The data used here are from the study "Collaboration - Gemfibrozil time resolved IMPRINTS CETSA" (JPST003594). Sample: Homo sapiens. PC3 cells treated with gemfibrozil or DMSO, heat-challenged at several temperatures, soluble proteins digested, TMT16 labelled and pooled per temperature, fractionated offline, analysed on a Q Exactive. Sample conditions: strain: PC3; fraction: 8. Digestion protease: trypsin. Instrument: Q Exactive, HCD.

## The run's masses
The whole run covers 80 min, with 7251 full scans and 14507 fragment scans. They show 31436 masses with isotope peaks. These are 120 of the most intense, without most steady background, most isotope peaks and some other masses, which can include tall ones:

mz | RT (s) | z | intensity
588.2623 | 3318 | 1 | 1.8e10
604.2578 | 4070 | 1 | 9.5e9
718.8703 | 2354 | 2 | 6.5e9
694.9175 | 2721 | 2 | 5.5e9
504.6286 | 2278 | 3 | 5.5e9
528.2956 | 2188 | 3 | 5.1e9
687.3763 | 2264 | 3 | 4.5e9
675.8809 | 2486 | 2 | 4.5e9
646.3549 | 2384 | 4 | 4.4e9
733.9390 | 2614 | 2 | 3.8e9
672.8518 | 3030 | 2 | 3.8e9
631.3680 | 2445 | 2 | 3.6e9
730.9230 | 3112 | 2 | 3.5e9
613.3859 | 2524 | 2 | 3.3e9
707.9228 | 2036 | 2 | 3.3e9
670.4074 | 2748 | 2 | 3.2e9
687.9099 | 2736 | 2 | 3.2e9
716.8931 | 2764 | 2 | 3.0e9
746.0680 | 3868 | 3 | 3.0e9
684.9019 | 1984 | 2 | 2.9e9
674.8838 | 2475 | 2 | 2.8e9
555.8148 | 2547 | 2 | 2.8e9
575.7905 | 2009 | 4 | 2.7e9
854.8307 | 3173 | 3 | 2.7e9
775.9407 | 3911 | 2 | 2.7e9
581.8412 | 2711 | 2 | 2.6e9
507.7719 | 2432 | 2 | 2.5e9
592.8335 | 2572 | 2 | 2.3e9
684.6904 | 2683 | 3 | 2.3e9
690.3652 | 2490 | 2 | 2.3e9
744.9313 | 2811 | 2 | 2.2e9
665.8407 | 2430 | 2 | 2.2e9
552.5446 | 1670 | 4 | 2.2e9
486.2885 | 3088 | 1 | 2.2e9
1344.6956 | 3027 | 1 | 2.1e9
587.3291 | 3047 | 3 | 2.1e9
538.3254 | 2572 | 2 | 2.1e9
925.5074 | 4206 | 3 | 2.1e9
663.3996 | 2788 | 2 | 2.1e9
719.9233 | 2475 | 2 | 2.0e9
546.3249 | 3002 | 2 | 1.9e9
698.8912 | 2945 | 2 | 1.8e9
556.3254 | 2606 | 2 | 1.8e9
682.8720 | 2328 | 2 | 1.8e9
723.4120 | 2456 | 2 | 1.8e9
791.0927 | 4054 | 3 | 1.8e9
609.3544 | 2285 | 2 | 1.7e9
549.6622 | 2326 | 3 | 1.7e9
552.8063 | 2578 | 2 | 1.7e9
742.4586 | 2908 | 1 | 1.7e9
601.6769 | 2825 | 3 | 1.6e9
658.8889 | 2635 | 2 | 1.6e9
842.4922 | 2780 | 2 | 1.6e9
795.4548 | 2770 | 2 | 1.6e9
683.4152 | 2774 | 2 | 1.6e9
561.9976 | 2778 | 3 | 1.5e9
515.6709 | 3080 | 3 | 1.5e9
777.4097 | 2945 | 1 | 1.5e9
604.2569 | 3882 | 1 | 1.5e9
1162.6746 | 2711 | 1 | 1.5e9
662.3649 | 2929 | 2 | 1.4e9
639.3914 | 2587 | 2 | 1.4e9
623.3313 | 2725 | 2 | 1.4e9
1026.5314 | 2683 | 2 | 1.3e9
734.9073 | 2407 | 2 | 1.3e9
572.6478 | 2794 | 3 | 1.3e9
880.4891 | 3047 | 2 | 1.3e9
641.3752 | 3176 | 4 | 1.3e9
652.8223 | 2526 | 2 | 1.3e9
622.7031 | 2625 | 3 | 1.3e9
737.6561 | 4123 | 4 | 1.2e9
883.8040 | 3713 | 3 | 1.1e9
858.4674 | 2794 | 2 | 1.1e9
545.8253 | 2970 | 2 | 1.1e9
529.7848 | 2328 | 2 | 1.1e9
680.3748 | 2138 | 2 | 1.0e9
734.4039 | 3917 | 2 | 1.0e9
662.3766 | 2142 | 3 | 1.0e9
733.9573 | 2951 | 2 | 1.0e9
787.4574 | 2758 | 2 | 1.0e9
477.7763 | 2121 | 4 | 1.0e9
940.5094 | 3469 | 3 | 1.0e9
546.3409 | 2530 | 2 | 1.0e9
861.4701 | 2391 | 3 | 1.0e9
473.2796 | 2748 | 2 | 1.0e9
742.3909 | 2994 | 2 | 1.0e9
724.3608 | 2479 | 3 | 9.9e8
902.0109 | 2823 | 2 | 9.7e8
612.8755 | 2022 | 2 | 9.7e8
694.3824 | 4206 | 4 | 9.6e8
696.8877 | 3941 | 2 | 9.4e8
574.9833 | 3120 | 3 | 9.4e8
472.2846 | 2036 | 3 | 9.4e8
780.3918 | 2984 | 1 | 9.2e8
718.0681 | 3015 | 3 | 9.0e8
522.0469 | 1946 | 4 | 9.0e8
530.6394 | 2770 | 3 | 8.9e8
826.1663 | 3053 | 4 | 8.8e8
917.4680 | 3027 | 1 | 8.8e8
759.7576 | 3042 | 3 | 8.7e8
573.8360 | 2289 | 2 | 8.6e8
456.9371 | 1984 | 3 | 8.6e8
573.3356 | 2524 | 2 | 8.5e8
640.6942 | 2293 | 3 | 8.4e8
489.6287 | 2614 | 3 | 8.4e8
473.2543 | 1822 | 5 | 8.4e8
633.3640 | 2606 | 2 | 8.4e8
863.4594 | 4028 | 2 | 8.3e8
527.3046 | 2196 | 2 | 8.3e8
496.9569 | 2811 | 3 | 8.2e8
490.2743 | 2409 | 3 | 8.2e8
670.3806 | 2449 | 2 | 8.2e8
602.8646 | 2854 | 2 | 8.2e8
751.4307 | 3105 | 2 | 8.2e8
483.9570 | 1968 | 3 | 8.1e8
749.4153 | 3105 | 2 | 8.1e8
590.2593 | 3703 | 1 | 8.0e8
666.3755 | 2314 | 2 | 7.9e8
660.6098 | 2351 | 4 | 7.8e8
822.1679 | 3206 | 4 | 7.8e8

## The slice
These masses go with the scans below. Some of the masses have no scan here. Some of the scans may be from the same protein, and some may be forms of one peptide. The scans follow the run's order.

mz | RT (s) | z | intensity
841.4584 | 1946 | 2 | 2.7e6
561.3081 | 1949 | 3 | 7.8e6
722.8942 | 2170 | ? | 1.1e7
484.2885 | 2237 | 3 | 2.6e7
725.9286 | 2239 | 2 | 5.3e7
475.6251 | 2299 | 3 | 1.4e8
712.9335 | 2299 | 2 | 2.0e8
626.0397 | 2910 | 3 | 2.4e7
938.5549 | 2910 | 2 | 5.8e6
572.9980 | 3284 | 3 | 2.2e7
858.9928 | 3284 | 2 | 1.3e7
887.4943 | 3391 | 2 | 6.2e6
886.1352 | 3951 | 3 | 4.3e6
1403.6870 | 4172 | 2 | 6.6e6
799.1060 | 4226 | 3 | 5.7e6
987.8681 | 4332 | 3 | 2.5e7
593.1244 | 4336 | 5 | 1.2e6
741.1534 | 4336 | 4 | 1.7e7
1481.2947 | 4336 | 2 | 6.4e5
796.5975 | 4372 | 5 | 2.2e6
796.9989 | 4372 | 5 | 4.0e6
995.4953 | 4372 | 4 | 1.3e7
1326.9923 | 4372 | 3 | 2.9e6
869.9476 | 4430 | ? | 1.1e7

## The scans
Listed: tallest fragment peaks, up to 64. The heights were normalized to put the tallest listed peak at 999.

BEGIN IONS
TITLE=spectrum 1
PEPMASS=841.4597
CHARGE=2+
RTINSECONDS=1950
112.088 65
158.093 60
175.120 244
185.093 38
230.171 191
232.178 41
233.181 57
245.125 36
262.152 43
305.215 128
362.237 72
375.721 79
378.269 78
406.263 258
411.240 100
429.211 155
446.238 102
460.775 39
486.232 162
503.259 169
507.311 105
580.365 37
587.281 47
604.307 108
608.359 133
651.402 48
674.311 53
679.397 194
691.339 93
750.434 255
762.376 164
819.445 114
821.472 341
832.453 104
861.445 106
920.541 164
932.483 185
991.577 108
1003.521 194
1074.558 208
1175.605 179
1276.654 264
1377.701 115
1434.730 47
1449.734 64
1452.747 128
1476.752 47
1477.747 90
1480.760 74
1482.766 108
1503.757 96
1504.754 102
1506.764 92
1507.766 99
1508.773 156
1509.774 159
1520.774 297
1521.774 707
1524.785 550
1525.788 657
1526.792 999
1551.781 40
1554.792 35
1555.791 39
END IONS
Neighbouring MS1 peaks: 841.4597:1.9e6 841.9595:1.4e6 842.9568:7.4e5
Identified fragments: 112.088 (imm R-NH3); 158.093 (y1-NH3); 175.120 (y1); 185.093 (PS internal); 245.125 (y2-NH3); 262.152 (y2); 305.215 (cleaved tag); 378.269 (a1); 406.263 (b1); 429.211 (y4-NH3); 446.238 (y4); 486.232 (y5-NH3); 503.259 (y5); 507.311 (b2); 580.365 (a3); 587.281 (y6-NH3); 604.307 (y6); 608.359 (b3); 651.402 (a4); 674.311 (y7-NH3); 679.397 (b4); 691.339 (y7); 750.434 (b5); 762.376 (y8); 821.472 (b6); 832.453 (precursor-H2O^2); 861.445 (y9); 920.541 (b7); 932.483 (y10); 991.577 (b8); 1003.521 (y11); 1074.558 (y12); 1175.605 (y13); 1276.654 (y14)
Candidate sequences:
1. [TMTpro]-TTTAAAVASTGPSSR (prob. 0.99)
From: Microtubule-associated protein 4 (MAP4, P27816)

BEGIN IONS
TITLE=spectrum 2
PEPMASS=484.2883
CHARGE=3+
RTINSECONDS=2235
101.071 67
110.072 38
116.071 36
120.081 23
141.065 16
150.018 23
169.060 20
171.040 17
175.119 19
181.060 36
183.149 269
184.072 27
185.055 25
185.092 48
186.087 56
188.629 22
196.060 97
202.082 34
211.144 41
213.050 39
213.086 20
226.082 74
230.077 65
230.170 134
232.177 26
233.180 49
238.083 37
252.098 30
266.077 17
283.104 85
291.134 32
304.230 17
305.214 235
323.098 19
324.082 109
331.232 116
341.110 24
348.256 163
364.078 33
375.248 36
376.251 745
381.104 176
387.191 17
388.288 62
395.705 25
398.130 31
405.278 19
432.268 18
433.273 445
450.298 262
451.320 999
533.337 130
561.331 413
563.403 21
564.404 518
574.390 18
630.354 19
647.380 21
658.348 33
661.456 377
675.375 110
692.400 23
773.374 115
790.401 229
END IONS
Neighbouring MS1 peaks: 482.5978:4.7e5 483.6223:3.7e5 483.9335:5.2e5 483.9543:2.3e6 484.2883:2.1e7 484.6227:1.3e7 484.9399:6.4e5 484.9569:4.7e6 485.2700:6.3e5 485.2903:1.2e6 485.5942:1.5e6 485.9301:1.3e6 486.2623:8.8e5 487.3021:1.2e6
Identified fragments: 101.071 (imm Q); 183.149 (PL-CO internal); 185.092 (DP-CO internal); 186.087 (GQ internal); 202.082 (ND-CO internal); 211.144 (PL internal); 213.086 (DP internal); 230.077 (ND internal); 305.214 (cleaved tag); 331.232 (y3^2); 348.256 (a1); 376.251 (b1); 405.278 (a2); 433.273 (b2); 451.320 (y1); 533.337 (a3); 561.331 (b3); 564.404 (y2); 647.380 (a4); 658.348 (b4-NH3); 661.456 (y3); 675.375 (b4); 773.374 (b5-NH3); 790.401 (b5)
Candidate sequences:
1. [TMTpro]-AGQNDPLK[TMTpro] (prob. 0.99)
From: Microtubule-associated protein 4 (MAP4, P27816)

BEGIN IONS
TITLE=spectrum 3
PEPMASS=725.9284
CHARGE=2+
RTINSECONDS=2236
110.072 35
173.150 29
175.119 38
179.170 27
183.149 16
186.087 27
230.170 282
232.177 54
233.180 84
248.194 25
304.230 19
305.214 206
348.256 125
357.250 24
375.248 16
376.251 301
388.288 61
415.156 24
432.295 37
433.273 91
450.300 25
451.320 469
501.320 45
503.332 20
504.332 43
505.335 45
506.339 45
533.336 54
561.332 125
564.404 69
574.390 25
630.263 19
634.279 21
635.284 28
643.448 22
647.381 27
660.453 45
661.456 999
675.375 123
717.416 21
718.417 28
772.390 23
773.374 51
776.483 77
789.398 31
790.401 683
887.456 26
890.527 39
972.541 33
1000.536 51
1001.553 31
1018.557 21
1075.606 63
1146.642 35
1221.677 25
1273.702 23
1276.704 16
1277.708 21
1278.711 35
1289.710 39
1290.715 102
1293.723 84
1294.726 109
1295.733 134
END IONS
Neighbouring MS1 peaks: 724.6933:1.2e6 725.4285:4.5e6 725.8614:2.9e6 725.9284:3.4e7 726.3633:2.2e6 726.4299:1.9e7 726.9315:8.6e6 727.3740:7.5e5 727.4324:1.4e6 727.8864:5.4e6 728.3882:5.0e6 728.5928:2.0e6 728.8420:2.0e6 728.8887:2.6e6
The same neutral mass as scan 2, in a different charge state and at about the same time. Shared peaks include that scan's b1, b2, b3, b4, b5, y1, y2 and y3.
Identified fragments: 186.087 (GQ internal); 305.214 (cleaved tag); 348.256 (a1); 376.251 (b1); 415.156 (GQND internal); 433.273 (b2); 451.320 (y1); 533.336 (a3); 561.332 (b3); 564.404 (y2); 643.448 (y3-H2O); 647.381 (a4); 661.456 (y3); 675.375 (b4); 717.416 (precursor-NH3^2); 772.390 (b5-H2O); 773.374 (b5-NH3); 776.483 (y4); 790.401 (b5); 887.456 (b6); 890.527 (y5); 972.541 (a7); 1000.536 (b7); 1001.553 (y6-NH3); 1075.606 (y7)
Candidate sequences:
1. [TMTpro]-AGQNDPLK[TMTpro] (prob. 0.99)
From: Microtubule-associated protein 4 (MAP4, P27816)

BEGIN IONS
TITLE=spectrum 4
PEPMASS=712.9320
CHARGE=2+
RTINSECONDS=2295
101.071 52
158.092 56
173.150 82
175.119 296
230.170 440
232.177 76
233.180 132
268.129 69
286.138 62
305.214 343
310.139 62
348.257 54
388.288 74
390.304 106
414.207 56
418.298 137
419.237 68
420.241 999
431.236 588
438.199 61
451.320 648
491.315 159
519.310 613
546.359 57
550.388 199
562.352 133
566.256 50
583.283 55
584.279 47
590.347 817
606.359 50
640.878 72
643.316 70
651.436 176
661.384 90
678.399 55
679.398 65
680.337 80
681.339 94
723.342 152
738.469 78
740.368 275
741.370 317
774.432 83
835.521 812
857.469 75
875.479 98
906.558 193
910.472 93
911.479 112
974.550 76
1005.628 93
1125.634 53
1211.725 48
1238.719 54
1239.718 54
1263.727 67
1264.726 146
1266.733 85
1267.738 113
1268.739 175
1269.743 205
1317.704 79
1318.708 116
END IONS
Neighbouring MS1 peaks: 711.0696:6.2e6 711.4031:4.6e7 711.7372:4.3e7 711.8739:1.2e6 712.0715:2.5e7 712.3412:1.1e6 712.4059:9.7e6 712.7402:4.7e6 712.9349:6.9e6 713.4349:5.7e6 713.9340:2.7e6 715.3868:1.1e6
Identified fragments: 268.129 (PST-H2O internal); 286.138 (PST internal); 305.214 (cleaved tag); 420.241 (b1); 451.320 (y1); 491.315 (a2); 519.310 (b2); 550.388 (y2); 562.352 (a3); 590.347 (b3); 651.436 (y3); 738.469 (y4); 774.432 (b5); 835.521 (y5); 857.469 (b6-H2O); 875.479 (b6); 906.558 (y6); 974.550 (b7); 1005.628 (y7)
Candidate sequences:
1. [TMTpro]-DVAPSTVK[TMTpro] (prob. 0.99)
From: Microtubule-associated protein 4 (MAP4, P27816)

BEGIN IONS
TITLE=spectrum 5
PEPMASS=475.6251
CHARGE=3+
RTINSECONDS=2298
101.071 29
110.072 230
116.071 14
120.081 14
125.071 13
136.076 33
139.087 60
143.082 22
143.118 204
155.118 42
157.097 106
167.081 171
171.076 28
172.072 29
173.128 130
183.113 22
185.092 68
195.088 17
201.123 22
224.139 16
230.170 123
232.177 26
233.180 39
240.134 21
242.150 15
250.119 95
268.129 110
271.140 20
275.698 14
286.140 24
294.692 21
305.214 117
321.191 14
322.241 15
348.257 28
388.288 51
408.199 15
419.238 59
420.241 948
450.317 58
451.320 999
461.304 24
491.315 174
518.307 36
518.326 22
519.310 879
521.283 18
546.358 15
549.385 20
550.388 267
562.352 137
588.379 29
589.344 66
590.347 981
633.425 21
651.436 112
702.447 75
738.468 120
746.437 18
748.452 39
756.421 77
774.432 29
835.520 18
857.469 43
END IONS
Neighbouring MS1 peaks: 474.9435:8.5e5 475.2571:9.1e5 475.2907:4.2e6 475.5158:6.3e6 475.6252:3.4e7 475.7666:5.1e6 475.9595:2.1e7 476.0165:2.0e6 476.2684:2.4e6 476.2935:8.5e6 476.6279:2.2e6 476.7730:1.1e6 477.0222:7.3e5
Same neutral mass as scan 4, at another charge and at about the same time. Shared peaks include that scan's b2, b3, b5, y1, y2, y3, y4 and y5.
Identified fragments: 157.097 (PS-CO internal); 167.081 (PS-H2O internal); 173.128 (TV-CO internal); 183.113 (TV-H2O internal); 185.092 (PS internal); 201.123 (TV internal); 268.129 (PST-H2O internal); 275.698 (y2^2); 286.140 (PST internal); 305.214 (cleaved tag); 420.241 (b1); 451.320 (y1); 491.315 (a2); 519.310 (b2); 550.388 (y2); 562.352 (a3); 590.347 (b3); 633.425 (y3-H2O); 651.436 (y3); 738.468 (y4); 746.437 (a5); 756.421 (b5-H2O); 774.432 (b5); 835.520 (y5); 857.469 (b6-H2O)
Candidate sequences:
1. [TMTpro]-DVAPSTVK[TMTpro] (prob. 0.99)
From: Microtubule-associated protein 4 (MAP4, P27816)

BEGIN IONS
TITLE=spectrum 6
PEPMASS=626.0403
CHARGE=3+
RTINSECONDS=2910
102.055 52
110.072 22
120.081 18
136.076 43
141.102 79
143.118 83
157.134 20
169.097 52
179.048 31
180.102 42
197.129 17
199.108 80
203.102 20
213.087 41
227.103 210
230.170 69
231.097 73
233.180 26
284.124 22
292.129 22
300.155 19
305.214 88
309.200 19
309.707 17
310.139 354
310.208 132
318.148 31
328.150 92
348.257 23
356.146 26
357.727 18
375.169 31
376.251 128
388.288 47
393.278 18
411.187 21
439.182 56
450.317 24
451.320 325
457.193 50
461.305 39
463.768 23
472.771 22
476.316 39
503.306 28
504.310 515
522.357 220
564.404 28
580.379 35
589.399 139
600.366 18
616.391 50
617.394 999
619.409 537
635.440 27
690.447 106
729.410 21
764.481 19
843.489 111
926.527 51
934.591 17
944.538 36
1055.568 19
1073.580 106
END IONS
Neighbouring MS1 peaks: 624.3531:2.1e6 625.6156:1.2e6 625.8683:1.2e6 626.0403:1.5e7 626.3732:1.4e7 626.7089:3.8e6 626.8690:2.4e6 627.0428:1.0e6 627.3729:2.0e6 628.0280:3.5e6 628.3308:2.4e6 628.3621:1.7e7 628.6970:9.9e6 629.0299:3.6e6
Identified fragments: 102.055 (imm E); 141.102 (AP-CO internal); 169.097 (AP internal); 199.108 (PE-CO internal); 203.102 (ET-CO internal); 213.087 (ET-H2O internal); 227.103 (PE internal); 231.097 (ET internal); 305.214 (cleaved tag); 310.139 (PET-H2O internal); 310.208 (y3^2); 328.150 (PET internal); 348.257 (a1); 376.251 (b1); 451.320 (y1); 457.193 (PETE internal); 476.316 (a2); 504.310 (b2); 522.357 (y2); 589.399 (a3); 600.366 (b3-NH3); 617.394 (b3); 619.409 (y3); 690.447 (y4); 843.489 (b5); 926.527 (b6-H2O); 944.538 (b6); 1055.568 (b7-H2O); 1073.580 (b7)
Candidate sequences:
1. [TMTpro]-AQLPETEIAPAK[TMTpro] (prob. 0.99)
From: Microtubule-associated protein 4 (MAP4, P27816)

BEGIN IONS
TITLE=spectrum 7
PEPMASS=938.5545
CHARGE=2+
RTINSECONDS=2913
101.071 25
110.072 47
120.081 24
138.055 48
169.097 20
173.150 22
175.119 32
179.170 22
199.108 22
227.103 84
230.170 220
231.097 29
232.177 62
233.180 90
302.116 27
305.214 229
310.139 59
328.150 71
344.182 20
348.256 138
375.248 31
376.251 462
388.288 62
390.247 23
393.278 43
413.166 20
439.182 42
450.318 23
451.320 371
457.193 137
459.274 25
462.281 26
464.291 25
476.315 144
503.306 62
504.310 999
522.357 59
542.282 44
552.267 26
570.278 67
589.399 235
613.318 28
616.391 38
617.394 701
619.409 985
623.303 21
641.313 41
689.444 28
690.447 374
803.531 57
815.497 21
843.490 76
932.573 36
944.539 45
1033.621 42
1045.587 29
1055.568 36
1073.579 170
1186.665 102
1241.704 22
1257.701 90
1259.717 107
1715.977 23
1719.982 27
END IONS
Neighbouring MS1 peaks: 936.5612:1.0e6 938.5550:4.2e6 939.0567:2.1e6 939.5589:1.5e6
The same neutral mass as scan 6, in a different charge state and at about the same time. Recurring here: scan 6's b3, b5, b6, b7, y1, y2, y3 and y4.
Identified fragments: 101.071 (imm Q); 169.097 (AP internal); 199.108 (PE-CO internal); 227.103 (PE internal); 231.097 (ET internal); 305.214 (cleaved tag); 310.139 (PET-H2O internal); 328.150 (PET internal); 344.182 (TEI internal); 348.256 (a1); 376.251 (b1); 451.320 (y1); 457.193 (PETE internal); 476.315 (a2); 504.310 (b2); 522.357 (y2); 570.278 (PETEI internal); 589.399 (a3); 617.394 (b3); 619.409 (y3); 641.313 (PETEIA internal); 690.447 (y4); 803.531 (y5); 815.497 (a5); 843.490 (b5); 932.573 (y6); 944.539 (b6); 1033.621 (y7); 1045.587 (a7); 1055.568 (b7-H2O); 1073.579 (b7); 1186.665 (b8); 1241.704 (y9-H2O); 1257.701 (b9); 1259.717 (y9)
Candidate sequences:
1. [TMTpro]-AQLPETEIAPAK[TMTpro] (prob. 0.99)
From: Microtubule-associated protein 4 (MAP4, P27816)

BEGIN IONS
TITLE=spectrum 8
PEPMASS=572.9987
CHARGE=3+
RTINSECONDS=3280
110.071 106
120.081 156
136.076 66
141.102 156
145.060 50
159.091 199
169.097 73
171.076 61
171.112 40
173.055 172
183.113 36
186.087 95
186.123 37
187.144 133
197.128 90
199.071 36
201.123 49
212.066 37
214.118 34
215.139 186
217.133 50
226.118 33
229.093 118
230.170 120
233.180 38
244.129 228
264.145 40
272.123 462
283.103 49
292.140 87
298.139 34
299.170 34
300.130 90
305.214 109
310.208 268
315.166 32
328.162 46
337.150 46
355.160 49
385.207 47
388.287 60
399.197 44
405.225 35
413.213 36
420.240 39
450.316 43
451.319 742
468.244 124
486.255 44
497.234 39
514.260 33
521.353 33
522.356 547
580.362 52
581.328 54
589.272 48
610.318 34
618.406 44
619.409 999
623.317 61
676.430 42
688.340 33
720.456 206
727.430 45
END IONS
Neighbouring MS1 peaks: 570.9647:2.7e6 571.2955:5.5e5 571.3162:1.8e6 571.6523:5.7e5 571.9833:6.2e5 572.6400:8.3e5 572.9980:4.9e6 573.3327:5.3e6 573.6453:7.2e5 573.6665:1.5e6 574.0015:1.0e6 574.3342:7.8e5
Identified fragments: 141.102 (PA-CO internal); 145.060 (a2); 169.097 (PA internal); 173.055 (b2); 183.113 (VT-H2O internal); 186.087 (AN internal); 186.123 (NV-CO internal); 187.144 (LT-CO internal); 197.128 (LT-H2O internal); 201.123 (VT internal); 214.118 (NV internal); 215.139 (LT internal); 229.093 (NN internal); 244.129 (a3); 272.123 (b3); 299.170 (LAN internal); 300.130 (ANN internal); 305.214 (cleaved tag); 310.208 (y3^2); 315.166 (NVT internal); 328.162 (NNV internal); 385.207 (b4); 399.197 (ANNV internal); 413.213 (LANN internal); 451.319 (y1); 468.244 (b5-H2O); 486.255 (b5); 522.356 (y2); 581.328 (b6-H2O); 619.409 (y3); 720.456 (y4)
Candidate sequences:
1. DGVLTLANNVTPAK[TMTpro] (prob. 0.99)
From: Microtubule-associated protein 4 (MAP4, P27816)

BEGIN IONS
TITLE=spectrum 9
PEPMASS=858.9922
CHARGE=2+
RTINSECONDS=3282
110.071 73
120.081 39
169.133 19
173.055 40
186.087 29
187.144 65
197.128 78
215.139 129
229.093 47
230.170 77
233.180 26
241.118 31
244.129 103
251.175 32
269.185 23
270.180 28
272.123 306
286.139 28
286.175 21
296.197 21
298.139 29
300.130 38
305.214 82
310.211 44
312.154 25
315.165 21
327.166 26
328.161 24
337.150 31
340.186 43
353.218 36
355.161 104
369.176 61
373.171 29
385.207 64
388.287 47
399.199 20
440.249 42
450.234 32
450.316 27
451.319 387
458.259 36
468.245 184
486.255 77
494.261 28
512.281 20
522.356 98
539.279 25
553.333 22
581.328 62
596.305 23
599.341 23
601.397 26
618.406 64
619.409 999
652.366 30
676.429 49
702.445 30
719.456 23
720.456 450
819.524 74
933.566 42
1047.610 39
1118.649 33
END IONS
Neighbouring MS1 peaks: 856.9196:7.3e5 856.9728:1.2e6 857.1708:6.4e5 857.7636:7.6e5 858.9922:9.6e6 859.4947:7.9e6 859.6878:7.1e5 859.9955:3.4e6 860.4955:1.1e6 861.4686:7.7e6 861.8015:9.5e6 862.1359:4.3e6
The same neutral mass as scan 8, in a different charge state and at about the same time. The peaks in common include that scan's b2, b3, b4, b5, y1, y2, y3 and y4.
Identified fragments: 173.055 (b2); 186.087 (AN internal); 187.144 (LT-CO internal); 197.128 (LT-H2O internal); 215.139 (LT internal); 229.093 (NN internal); 244.129 (a3); 270.180 (GVL internal); 272.123 (b3); 286.175 (TLA internal); 300.130 (ANN internal); 305.214 (cleaved tag); 315.165 (NVT internal); 328.161 (NNV internal); 385.207 (b4); 399.199 (ANNV internal); 451.319 (y1); 458.259 (a5); 468.245 (b5-H2O); 486.255 (b5); 522.356 (y2); 581.328 (b6-H2O); 599.341 (b6); 601.397 (y3-H2O); 619.409 (y3); 652.366 (b7-H2O); 702.445 (y4-H2O); 720.456 (y4); 819.524 (y5); 933.566 (y6); 1047.610 (y7); 1118.649 (y8)
Candidate sequences:
1. DGVLTLANNVTPAK[TMTpro] (prob. 0.99)
From: Microtubule-associated protein 4 (MAP4, P27816)

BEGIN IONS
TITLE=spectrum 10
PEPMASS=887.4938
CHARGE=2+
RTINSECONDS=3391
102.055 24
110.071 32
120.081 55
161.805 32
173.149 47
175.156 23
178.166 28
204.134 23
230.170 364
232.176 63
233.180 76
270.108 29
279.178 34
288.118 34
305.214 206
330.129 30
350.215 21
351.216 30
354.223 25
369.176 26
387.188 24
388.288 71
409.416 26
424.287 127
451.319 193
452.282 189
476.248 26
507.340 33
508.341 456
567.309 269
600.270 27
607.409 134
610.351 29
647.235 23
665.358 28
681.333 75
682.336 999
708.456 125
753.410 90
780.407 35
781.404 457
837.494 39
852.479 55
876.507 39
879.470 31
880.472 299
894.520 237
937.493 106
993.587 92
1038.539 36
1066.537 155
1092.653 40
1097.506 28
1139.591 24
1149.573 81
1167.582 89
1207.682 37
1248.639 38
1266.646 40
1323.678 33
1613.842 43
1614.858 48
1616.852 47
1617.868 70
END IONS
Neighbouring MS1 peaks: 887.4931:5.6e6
Identified fragments: 102.055 (imm E); 120.081 (imm F); 270.108 (GET-H2O internal); 288.118 (GET internal); 305.214 (cleaved tag); 330.129 (DDV internal); 387.188 (VGET internal); 424.287 (a1); 451.319 (y1); 452.282 (b1); 508.341 (y2); 567.309 (b2); 607.409 (y3); 682.336 (b3); 708.456 (y4); 753.410 (a4); 781.404 (b4); 837.494 (y5); 852.479 (a5); 876.507 (y6-H2O); 880.472 (b5); 894.520 (y6); 937.493 (b6); 993.587 (y7); 1038.539 (a7); 1066.537 (b7); 1092.653 (y8); 1139.591 (a8); 1149.573 (b8-H2O); 1167.582 (b8); 1207.682 (y9); 1248.639 (b9-H2O); 1266.646 (b9); 1323.678 (b10)
Candidate sequences:
1. [TMTpro]-FDDVVGETVGK[TMTpro] (prob. 0.99)
From: Microtubule-associated protein 4 (MAP4, P27816)

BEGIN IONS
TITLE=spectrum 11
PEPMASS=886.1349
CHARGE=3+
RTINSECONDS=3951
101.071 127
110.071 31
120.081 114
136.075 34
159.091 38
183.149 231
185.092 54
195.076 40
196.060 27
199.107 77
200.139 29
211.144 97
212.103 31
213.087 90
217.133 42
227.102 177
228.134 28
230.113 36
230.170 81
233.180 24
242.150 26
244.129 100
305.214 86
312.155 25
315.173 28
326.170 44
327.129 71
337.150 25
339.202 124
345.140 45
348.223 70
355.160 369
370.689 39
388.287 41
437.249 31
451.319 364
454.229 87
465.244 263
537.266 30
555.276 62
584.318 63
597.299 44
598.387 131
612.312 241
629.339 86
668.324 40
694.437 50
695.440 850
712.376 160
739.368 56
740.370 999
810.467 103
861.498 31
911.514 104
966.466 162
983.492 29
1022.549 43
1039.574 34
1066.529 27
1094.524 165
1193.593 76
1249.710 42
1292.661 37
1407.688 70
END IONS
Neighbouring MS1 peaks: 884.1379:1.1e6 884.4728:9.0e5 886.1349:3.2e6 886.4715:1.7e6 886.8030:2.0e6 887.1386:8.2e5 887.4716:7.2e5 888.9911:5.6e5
Identified fragments: 101.071 (imm Q); 120.081 (imm F); 183.149 (PI-CO internal); 185.092 (DP-CO internal); 199.107 (PE-CO internal); 200.139 (QV-CO internal); 211.144 (PI internal); 212.103 (QT-H2O internal); 213.087 (DP internal); 227.102 (PE internal); 228.134 (QV internal); 230.113 (QT internal); 242.150 (IQ internal); 305.214 (cleaved tag); 312.155 (VDP internal); 326.170 (DPI internal); 327.129 (QTD-H2O internal); 337.150 (QPE-H2O internal); 339.202 (PIQ internal); 345.140 (QTD internal); 348.223 (y3^2); 355.160 (QPE internal); 437.249 (a1); 451.319 (y1); 454.229 (PEQV internal); 465.244 (b1); 555.276 (PIQTD internal); 584.318 (a2); 598.387 (y2); 612.312 (b2); 668.324 (PEQVVD internal); 695.440 (y3); 712.376 (a3); 740.370 (b3); 810.467 (y4); 911.514 (y5); 966.466 (b5); 1022.549 (y6-NH3); 1039.574 (y6); 1066.529 (a6); 1094.524 (b6); 1193.593 (b7); 1249.710 (y8); 1292.661 (b8); 1407.688 (b9)
Candidate sequences:
1. [TMTpro]-C[Carbamidomethyl]FQPEQVVDPIQTDPFK[TMTpro] (prob. 0.99)
From: Microtubule-associated protein 4 (MAP4, P27816)

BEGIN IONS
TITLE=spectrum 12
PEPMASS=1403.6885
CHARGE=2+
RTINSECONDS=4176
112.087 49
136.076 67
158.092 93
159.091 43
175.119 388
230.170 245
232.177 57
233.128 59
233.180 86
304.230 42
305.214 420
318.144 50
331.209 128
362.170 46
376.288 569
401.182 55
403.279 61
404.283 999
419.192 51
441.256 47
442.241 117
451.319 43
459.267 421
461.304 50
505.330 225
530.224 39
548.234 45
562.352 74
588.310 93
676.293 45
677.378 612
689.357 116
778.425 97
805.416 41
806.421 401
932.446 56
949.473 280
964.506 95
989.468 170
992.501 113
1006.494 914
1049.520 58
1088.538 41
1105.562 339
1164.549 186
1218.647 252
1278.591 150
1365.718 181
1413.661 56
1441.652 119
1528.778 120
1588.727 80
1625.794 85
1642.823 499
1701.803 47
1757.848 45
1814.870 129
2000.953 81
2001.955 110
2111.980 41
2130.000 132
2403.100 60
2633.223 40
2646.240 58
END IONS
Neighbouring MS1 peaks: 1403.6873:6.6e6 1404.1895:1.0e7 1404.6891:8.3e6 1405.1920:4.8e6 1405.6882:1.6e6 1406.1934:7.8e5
Identified fragments: 112.087 (imm R-NH3); 136.076 (imm Y); 158.092 (y1-NH3); 159.091 (imm W); 175.119 (y1); 305.214 (cleaved tag); 318.144 (GPY internal); 331.209 (y3); 362.170 (PYT internal); 376.288 (a1); 404.283 (b1); 419.192 (GPYT internal); 441.256 (y4-H2O); 442.241 (y4-NH3); 459.267 (y4); 505.330 (b2); 562.352 (b3); 588.310 (y5); 676.293 (PYTEQG internal); 677.378 (b4); 689.357 (y6); 778.425 (a5); 806.421 (b5); 932.446 (y8-NH3); 949.473 (y8); 964.506 (a6); 989.468 (y9-NH3); 992.501 (b6); 1006.494 (y9); 1049.520 (b7); 1088.538 (y10-NH3); 1105.562 (y10); 1164.549 (b8); 1218.647 (y11); 1278.591 (b9); 1365.718 (y12); 1413.661 (a10); 1441.652 (b10); 1528.778 (y13); 1588.727 (b11); 1625.794 (y14-NH3); 1642.823 (y14); 1701.803 (b12); 1757.848 (y15); 1814.870 (y16); 2000.953 (y17); 2001.955 (y17 13C); 2111.980 (y18-H2O); 2130.000 (y18); 2403.100 (y21)
Candidate sequences:
1. [TMTpro]-VTGDEWGDNYFLVGPYTEQGVR (prob. 0.99)
From: Glycogen [starch] synthase, muscle (GYS1, P13807)

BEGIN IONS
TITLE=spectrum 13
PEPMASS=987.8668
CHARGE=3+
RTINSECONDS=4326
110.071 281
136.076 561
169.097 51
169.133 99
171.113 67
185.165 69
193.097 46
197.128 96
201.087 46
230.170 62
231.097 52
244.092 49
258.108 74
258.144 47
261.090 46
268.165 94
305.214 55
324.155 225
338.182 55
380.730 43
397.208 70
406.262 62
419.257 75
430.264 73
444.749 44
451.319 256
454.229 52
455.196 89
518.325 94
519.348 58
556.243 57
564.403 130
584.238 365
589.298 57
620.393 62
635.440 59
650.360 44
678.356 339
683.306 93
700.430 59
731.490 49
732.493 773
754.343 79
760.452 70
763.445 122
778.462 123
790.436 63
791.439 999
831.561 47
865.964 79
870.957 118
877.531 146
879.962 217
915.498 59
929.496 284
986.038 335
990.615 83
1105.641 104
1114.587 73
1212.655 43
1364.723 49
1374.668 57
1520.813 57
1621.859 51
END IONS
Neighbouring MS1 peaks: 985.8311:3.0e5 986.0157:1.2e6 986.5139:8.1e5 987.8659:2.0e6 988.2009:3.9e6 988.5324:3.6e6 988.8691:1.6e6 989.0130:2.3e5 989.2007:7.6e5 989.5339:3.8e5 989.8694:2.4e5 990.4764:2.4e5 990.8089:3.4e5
Identified fragments: 268.165 (VPA internal); 305.214 (cleaved tag); 324.155 (PPE internal); 419.257 (b1); 451.319 (y1); 455.196 (PPEM internal); 518.325 (b2); 564.403 (y2); 584.238 (PPEME internal); 635.440 (y3); 650.360 (a3); 678.356 (b3); 683.306 (PPEMEV internal); 732.493 (y4); 763.445 (a4); 791.439 (b4); 831.561 (y5); 915.498 (y14-H2O^2); 1114.587 (b7); 1374.668 (b9)
Candidate sequences:
1. [TMTpro]-NVC[Carbamidomethyl]LPPEMEVALTEDQVPALK[TMTpro] (prob. 0.99)
From: Microtubule-associated protein 4 (MAP4, P27816)

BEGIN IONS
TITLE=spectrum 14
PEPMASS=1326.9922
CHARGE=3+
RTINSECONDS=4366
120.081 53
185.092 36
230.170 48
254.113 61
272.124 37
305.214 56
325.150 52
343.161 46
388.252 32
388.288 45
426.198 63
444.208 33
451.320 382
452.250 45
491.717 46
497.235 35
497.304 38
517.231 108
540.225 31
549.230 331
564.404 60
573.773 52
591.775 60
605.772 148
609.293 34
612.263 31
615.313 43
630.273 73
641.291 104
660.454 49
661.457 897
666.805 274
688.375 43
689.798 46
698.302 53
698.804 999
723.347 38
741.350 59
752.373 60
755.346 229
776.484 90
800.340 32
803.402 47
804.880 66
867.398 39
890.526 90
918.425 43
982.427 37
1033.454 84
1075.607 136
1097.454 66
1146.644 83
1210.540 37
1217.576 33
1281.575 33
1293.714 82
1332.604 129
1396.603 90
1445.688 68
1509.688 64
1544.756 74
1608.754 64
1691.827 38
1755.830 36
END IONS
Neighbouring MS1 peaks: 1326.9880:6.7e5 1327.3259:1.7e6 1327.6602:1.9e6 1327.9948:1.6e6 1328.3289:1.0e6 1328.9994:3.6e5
Compared with scan 2, this peptide measures about 2528.11 Da heavier. The peaks in common include that scan's y1, y2 and y3.
Identified fragments: 120.081 (imm F); 185.092 (PS internal); 254.113 (PSS-H2O internal); 272.124 (PSS internal); 305.214 (cleaved tag); 343.161 (PSSA internal); 444.208 (PSSAT internal); 451.320 (y1); 452.250 (b1); 491.717 (b5^2); 540.225 (b6-H2O^2); 549.230 (b6^2); 564.404 (y2); 605.772 (b7^2); 615.313 (b2); 641.291 (b8^2); 661.457 (y3); 688.375 (b3-CH4SO); 689.798 (b9-H2O^2); 698.804 (b9^2); 752.373 (b3); 755.346 (b10^2); 776.484 (y4); 803.402 (b4-CH4SO); 804.880 (b11^2); 867.398 (b4); 890.526 (y5); 918.425 (b5-CH4SO); 982.427 (b5); 1033.454 (b6-CH4SO); 1075.607 (y7); 1097.454 (b6); 1146.644 (y8); 1210.540 (b7); 1217.576 (b8-CH4SO); 1281.575 (b8); 1293.714 (y9); 1332.604 (b9-CH4SO); 1396.603 (b9); 1445.688 (b10-CH4SO); 1509.688 (b10); 1544.756 (b11-CH4SO); 1608.754 (b11); 1691.827 (b12-CH4SO); 1755.830 (b12)
Candidate sequences:
1. [TMTpro]-M[Oxidation]YHDDDLADLVFPSSATADTSIFAGQNDPLK[TMTpro] (prob. 0.99)
From: Microtubule-associated protein 4 (MAP4, P27816)

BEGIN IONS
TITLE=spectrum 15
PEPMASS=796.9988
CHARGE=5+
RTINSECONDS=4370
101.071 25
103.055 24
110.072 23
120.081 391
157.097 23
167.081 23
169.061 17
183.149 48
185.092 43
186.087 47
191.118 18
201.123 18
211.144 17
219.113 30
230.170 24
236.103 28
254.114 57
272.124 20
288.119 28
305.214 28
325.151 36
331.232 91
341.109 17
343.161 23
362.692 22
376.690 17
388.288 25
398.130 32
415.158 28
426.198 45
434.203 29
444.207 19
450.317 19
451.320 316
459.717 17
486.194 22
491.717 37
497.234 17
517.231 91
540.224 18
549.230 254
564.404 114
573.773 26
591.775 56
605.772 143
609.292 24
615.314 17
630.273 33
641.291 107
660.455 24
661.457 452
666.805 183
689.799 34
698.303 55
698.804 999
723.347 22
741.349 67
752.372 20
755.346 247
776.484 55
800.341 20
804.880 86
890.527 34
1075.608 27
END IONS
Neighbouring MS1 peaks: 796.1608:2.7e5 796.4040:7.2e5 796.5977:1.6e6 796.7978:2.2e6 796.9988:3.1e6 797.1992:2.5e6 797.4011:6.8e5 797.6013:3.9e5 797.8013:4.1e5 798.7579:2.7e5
Identified fragments: 101.071 (imm Q); 110.072 (imm H); 120.081 (imm F); 157.097 (PS-CO internal); 167.081 (PS-H2O internal); 183.149 (PL-CO internal); 185.092 (PS internal); 186.087 (GQ internal); 191.118 (FA-CO internal); 201.123 (SI internal); 211.144 (PL internal); 219.113 (FA internal); 254.114 (PSS-H2O internal); 272.124 (PSS internal); 288.119 (TAD internal); 305.214 (cleaved tag); 331.232 (y3^2); 343.161 (PSSA internal); 376.690 (b3^2); 415.158 (GQND internal); 434.203 (b4^2); 444.207 (PSSAT internal); 451.320 (y1); 491.717 (b5^2); 540.224 (b6-H2O^2); 549.230 (b6^2); 564.404 (y2); 605.772 (b7^2); 615.314 (b2); 641.291 (b8^2); 661.457 (y3); 689.799 (b9-H2O^2); 698.804 (b9^2); 752.372 (b3); 755.346 (b10^2); 776.484 (y4); 804.880 (b11^2); 890.527 (y5); 1075.608 (y7)
Candidate sequences:
1. [TMTpro]-M[Oxidation]YHDDDLADLVFPSSATADTSIFAGQNDPLK[TMTpro] selected as M+2 (prob. 0.99)
From: Microtubule-associated protein 4 (MAP4, P27816)

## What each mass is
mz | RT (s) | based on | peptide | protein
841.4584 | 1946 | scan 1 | [TMTpro]-TTTAAAVASTGPSSR | MAP4
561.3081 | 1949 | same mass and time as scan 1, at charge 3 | [TMTpro]-TTTAAAVASTGPSSR | MAP4
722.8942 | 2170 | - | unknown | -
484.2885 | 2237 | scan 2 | [TMTpro]-AGQNDPLK[TMTpro] | MAP4
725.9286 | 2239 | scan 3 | [TMTpro]-AGQNDPLK[TMTpro] | MAP4
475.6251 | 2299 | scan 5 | [TMTpro]-DVAPSTVK[TMTpro] | MAP4
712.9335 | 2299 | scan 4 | [TMTpro]-DVAPSTVK[TMTpro] | MAP4
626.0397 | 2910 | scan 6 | [TMTpro]-AQLPETEIAPAK[TMTpro] | MAP4
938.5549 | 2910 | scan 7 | [TMTpro]-AQLPETEIAPAK[TMTpro] | MAP4
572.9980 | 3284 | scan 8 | DGVLTLANNVTPAK[TMTpro] | MAP4
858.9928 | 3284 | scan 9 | DGVLTLANNVTPAK[TMTpro] | MAP4
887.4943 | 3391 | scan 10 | [TMTpro]-FDDVVGETVGK[TMTpro] | MAP4
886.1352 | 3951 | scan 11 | [TMTpro]-C[Carbamidomethyl]FQPEQVVDPIQTDPFK[TMTpro] | MAP4
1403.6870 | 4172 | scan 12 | [TMTpro]-VTGDEWGDNYFLVGPYTEQGVR | GYS1
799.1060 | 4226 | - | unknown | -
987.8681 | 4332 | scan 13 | [TMTpro]-NVC[Carbamidomethyl]LPPEMEVALTEDQVPALK[TMTpro] | MAP4
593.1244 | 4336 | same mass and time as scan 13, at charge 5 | [TMTpro]-NVC[Carbamidomethyl]LPPEMEVALTEDQVPALK[TMTpro] | MAP4
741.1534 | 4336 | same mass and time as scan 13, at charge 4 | [TMTpro]-NVC[Carbamidomethyl]LPPEMEVALTEDQVPALK[TMTpro] | MAP4
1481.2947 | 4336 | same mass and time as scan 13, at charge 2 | [TMTpro]-NVC[Carbamidomethyl]LPPEMEVALTEDQVPALK[TMTpro] | MAP4
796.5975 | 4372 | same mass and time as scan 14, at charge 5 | [TMTpro]-M[Oxidation]YHDDDLADLVFPSSATADTSIFAGQNDPLK[TMTpro] | MAP4
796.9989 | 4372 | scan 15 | [TMTpro]-M[Oxidation]YHDDDLADLVFPSSATADTSIFAGQNDPLK[TMTpro] selected as M+2 | MAP4
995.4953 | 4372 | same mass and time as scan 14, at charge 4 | [TMTpro]-M[Oxidation]YHDDDLADLVFPSSATADTSIFAGQNDPLK[TMTpro] | MAP4
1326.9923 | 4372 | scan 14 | [TMTpro]-M[Oxidation]YHDDDLADLVFPSSATADTSIFAGQNDPLK[TMTpro] | MAP4
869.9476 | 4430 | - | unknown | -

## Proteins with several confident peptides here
- Scans 1, 2, 3, 4, 5, 6, 7, 8, 9, 10, 11, 13, 14 and 15: 9 peptides of Microtubule-associated protein 4 (MAP4, P27816). These scans cover residues 34-44, 126-173, 479-498, 533-553, 561-574 and 810-824 of its 1152 residues.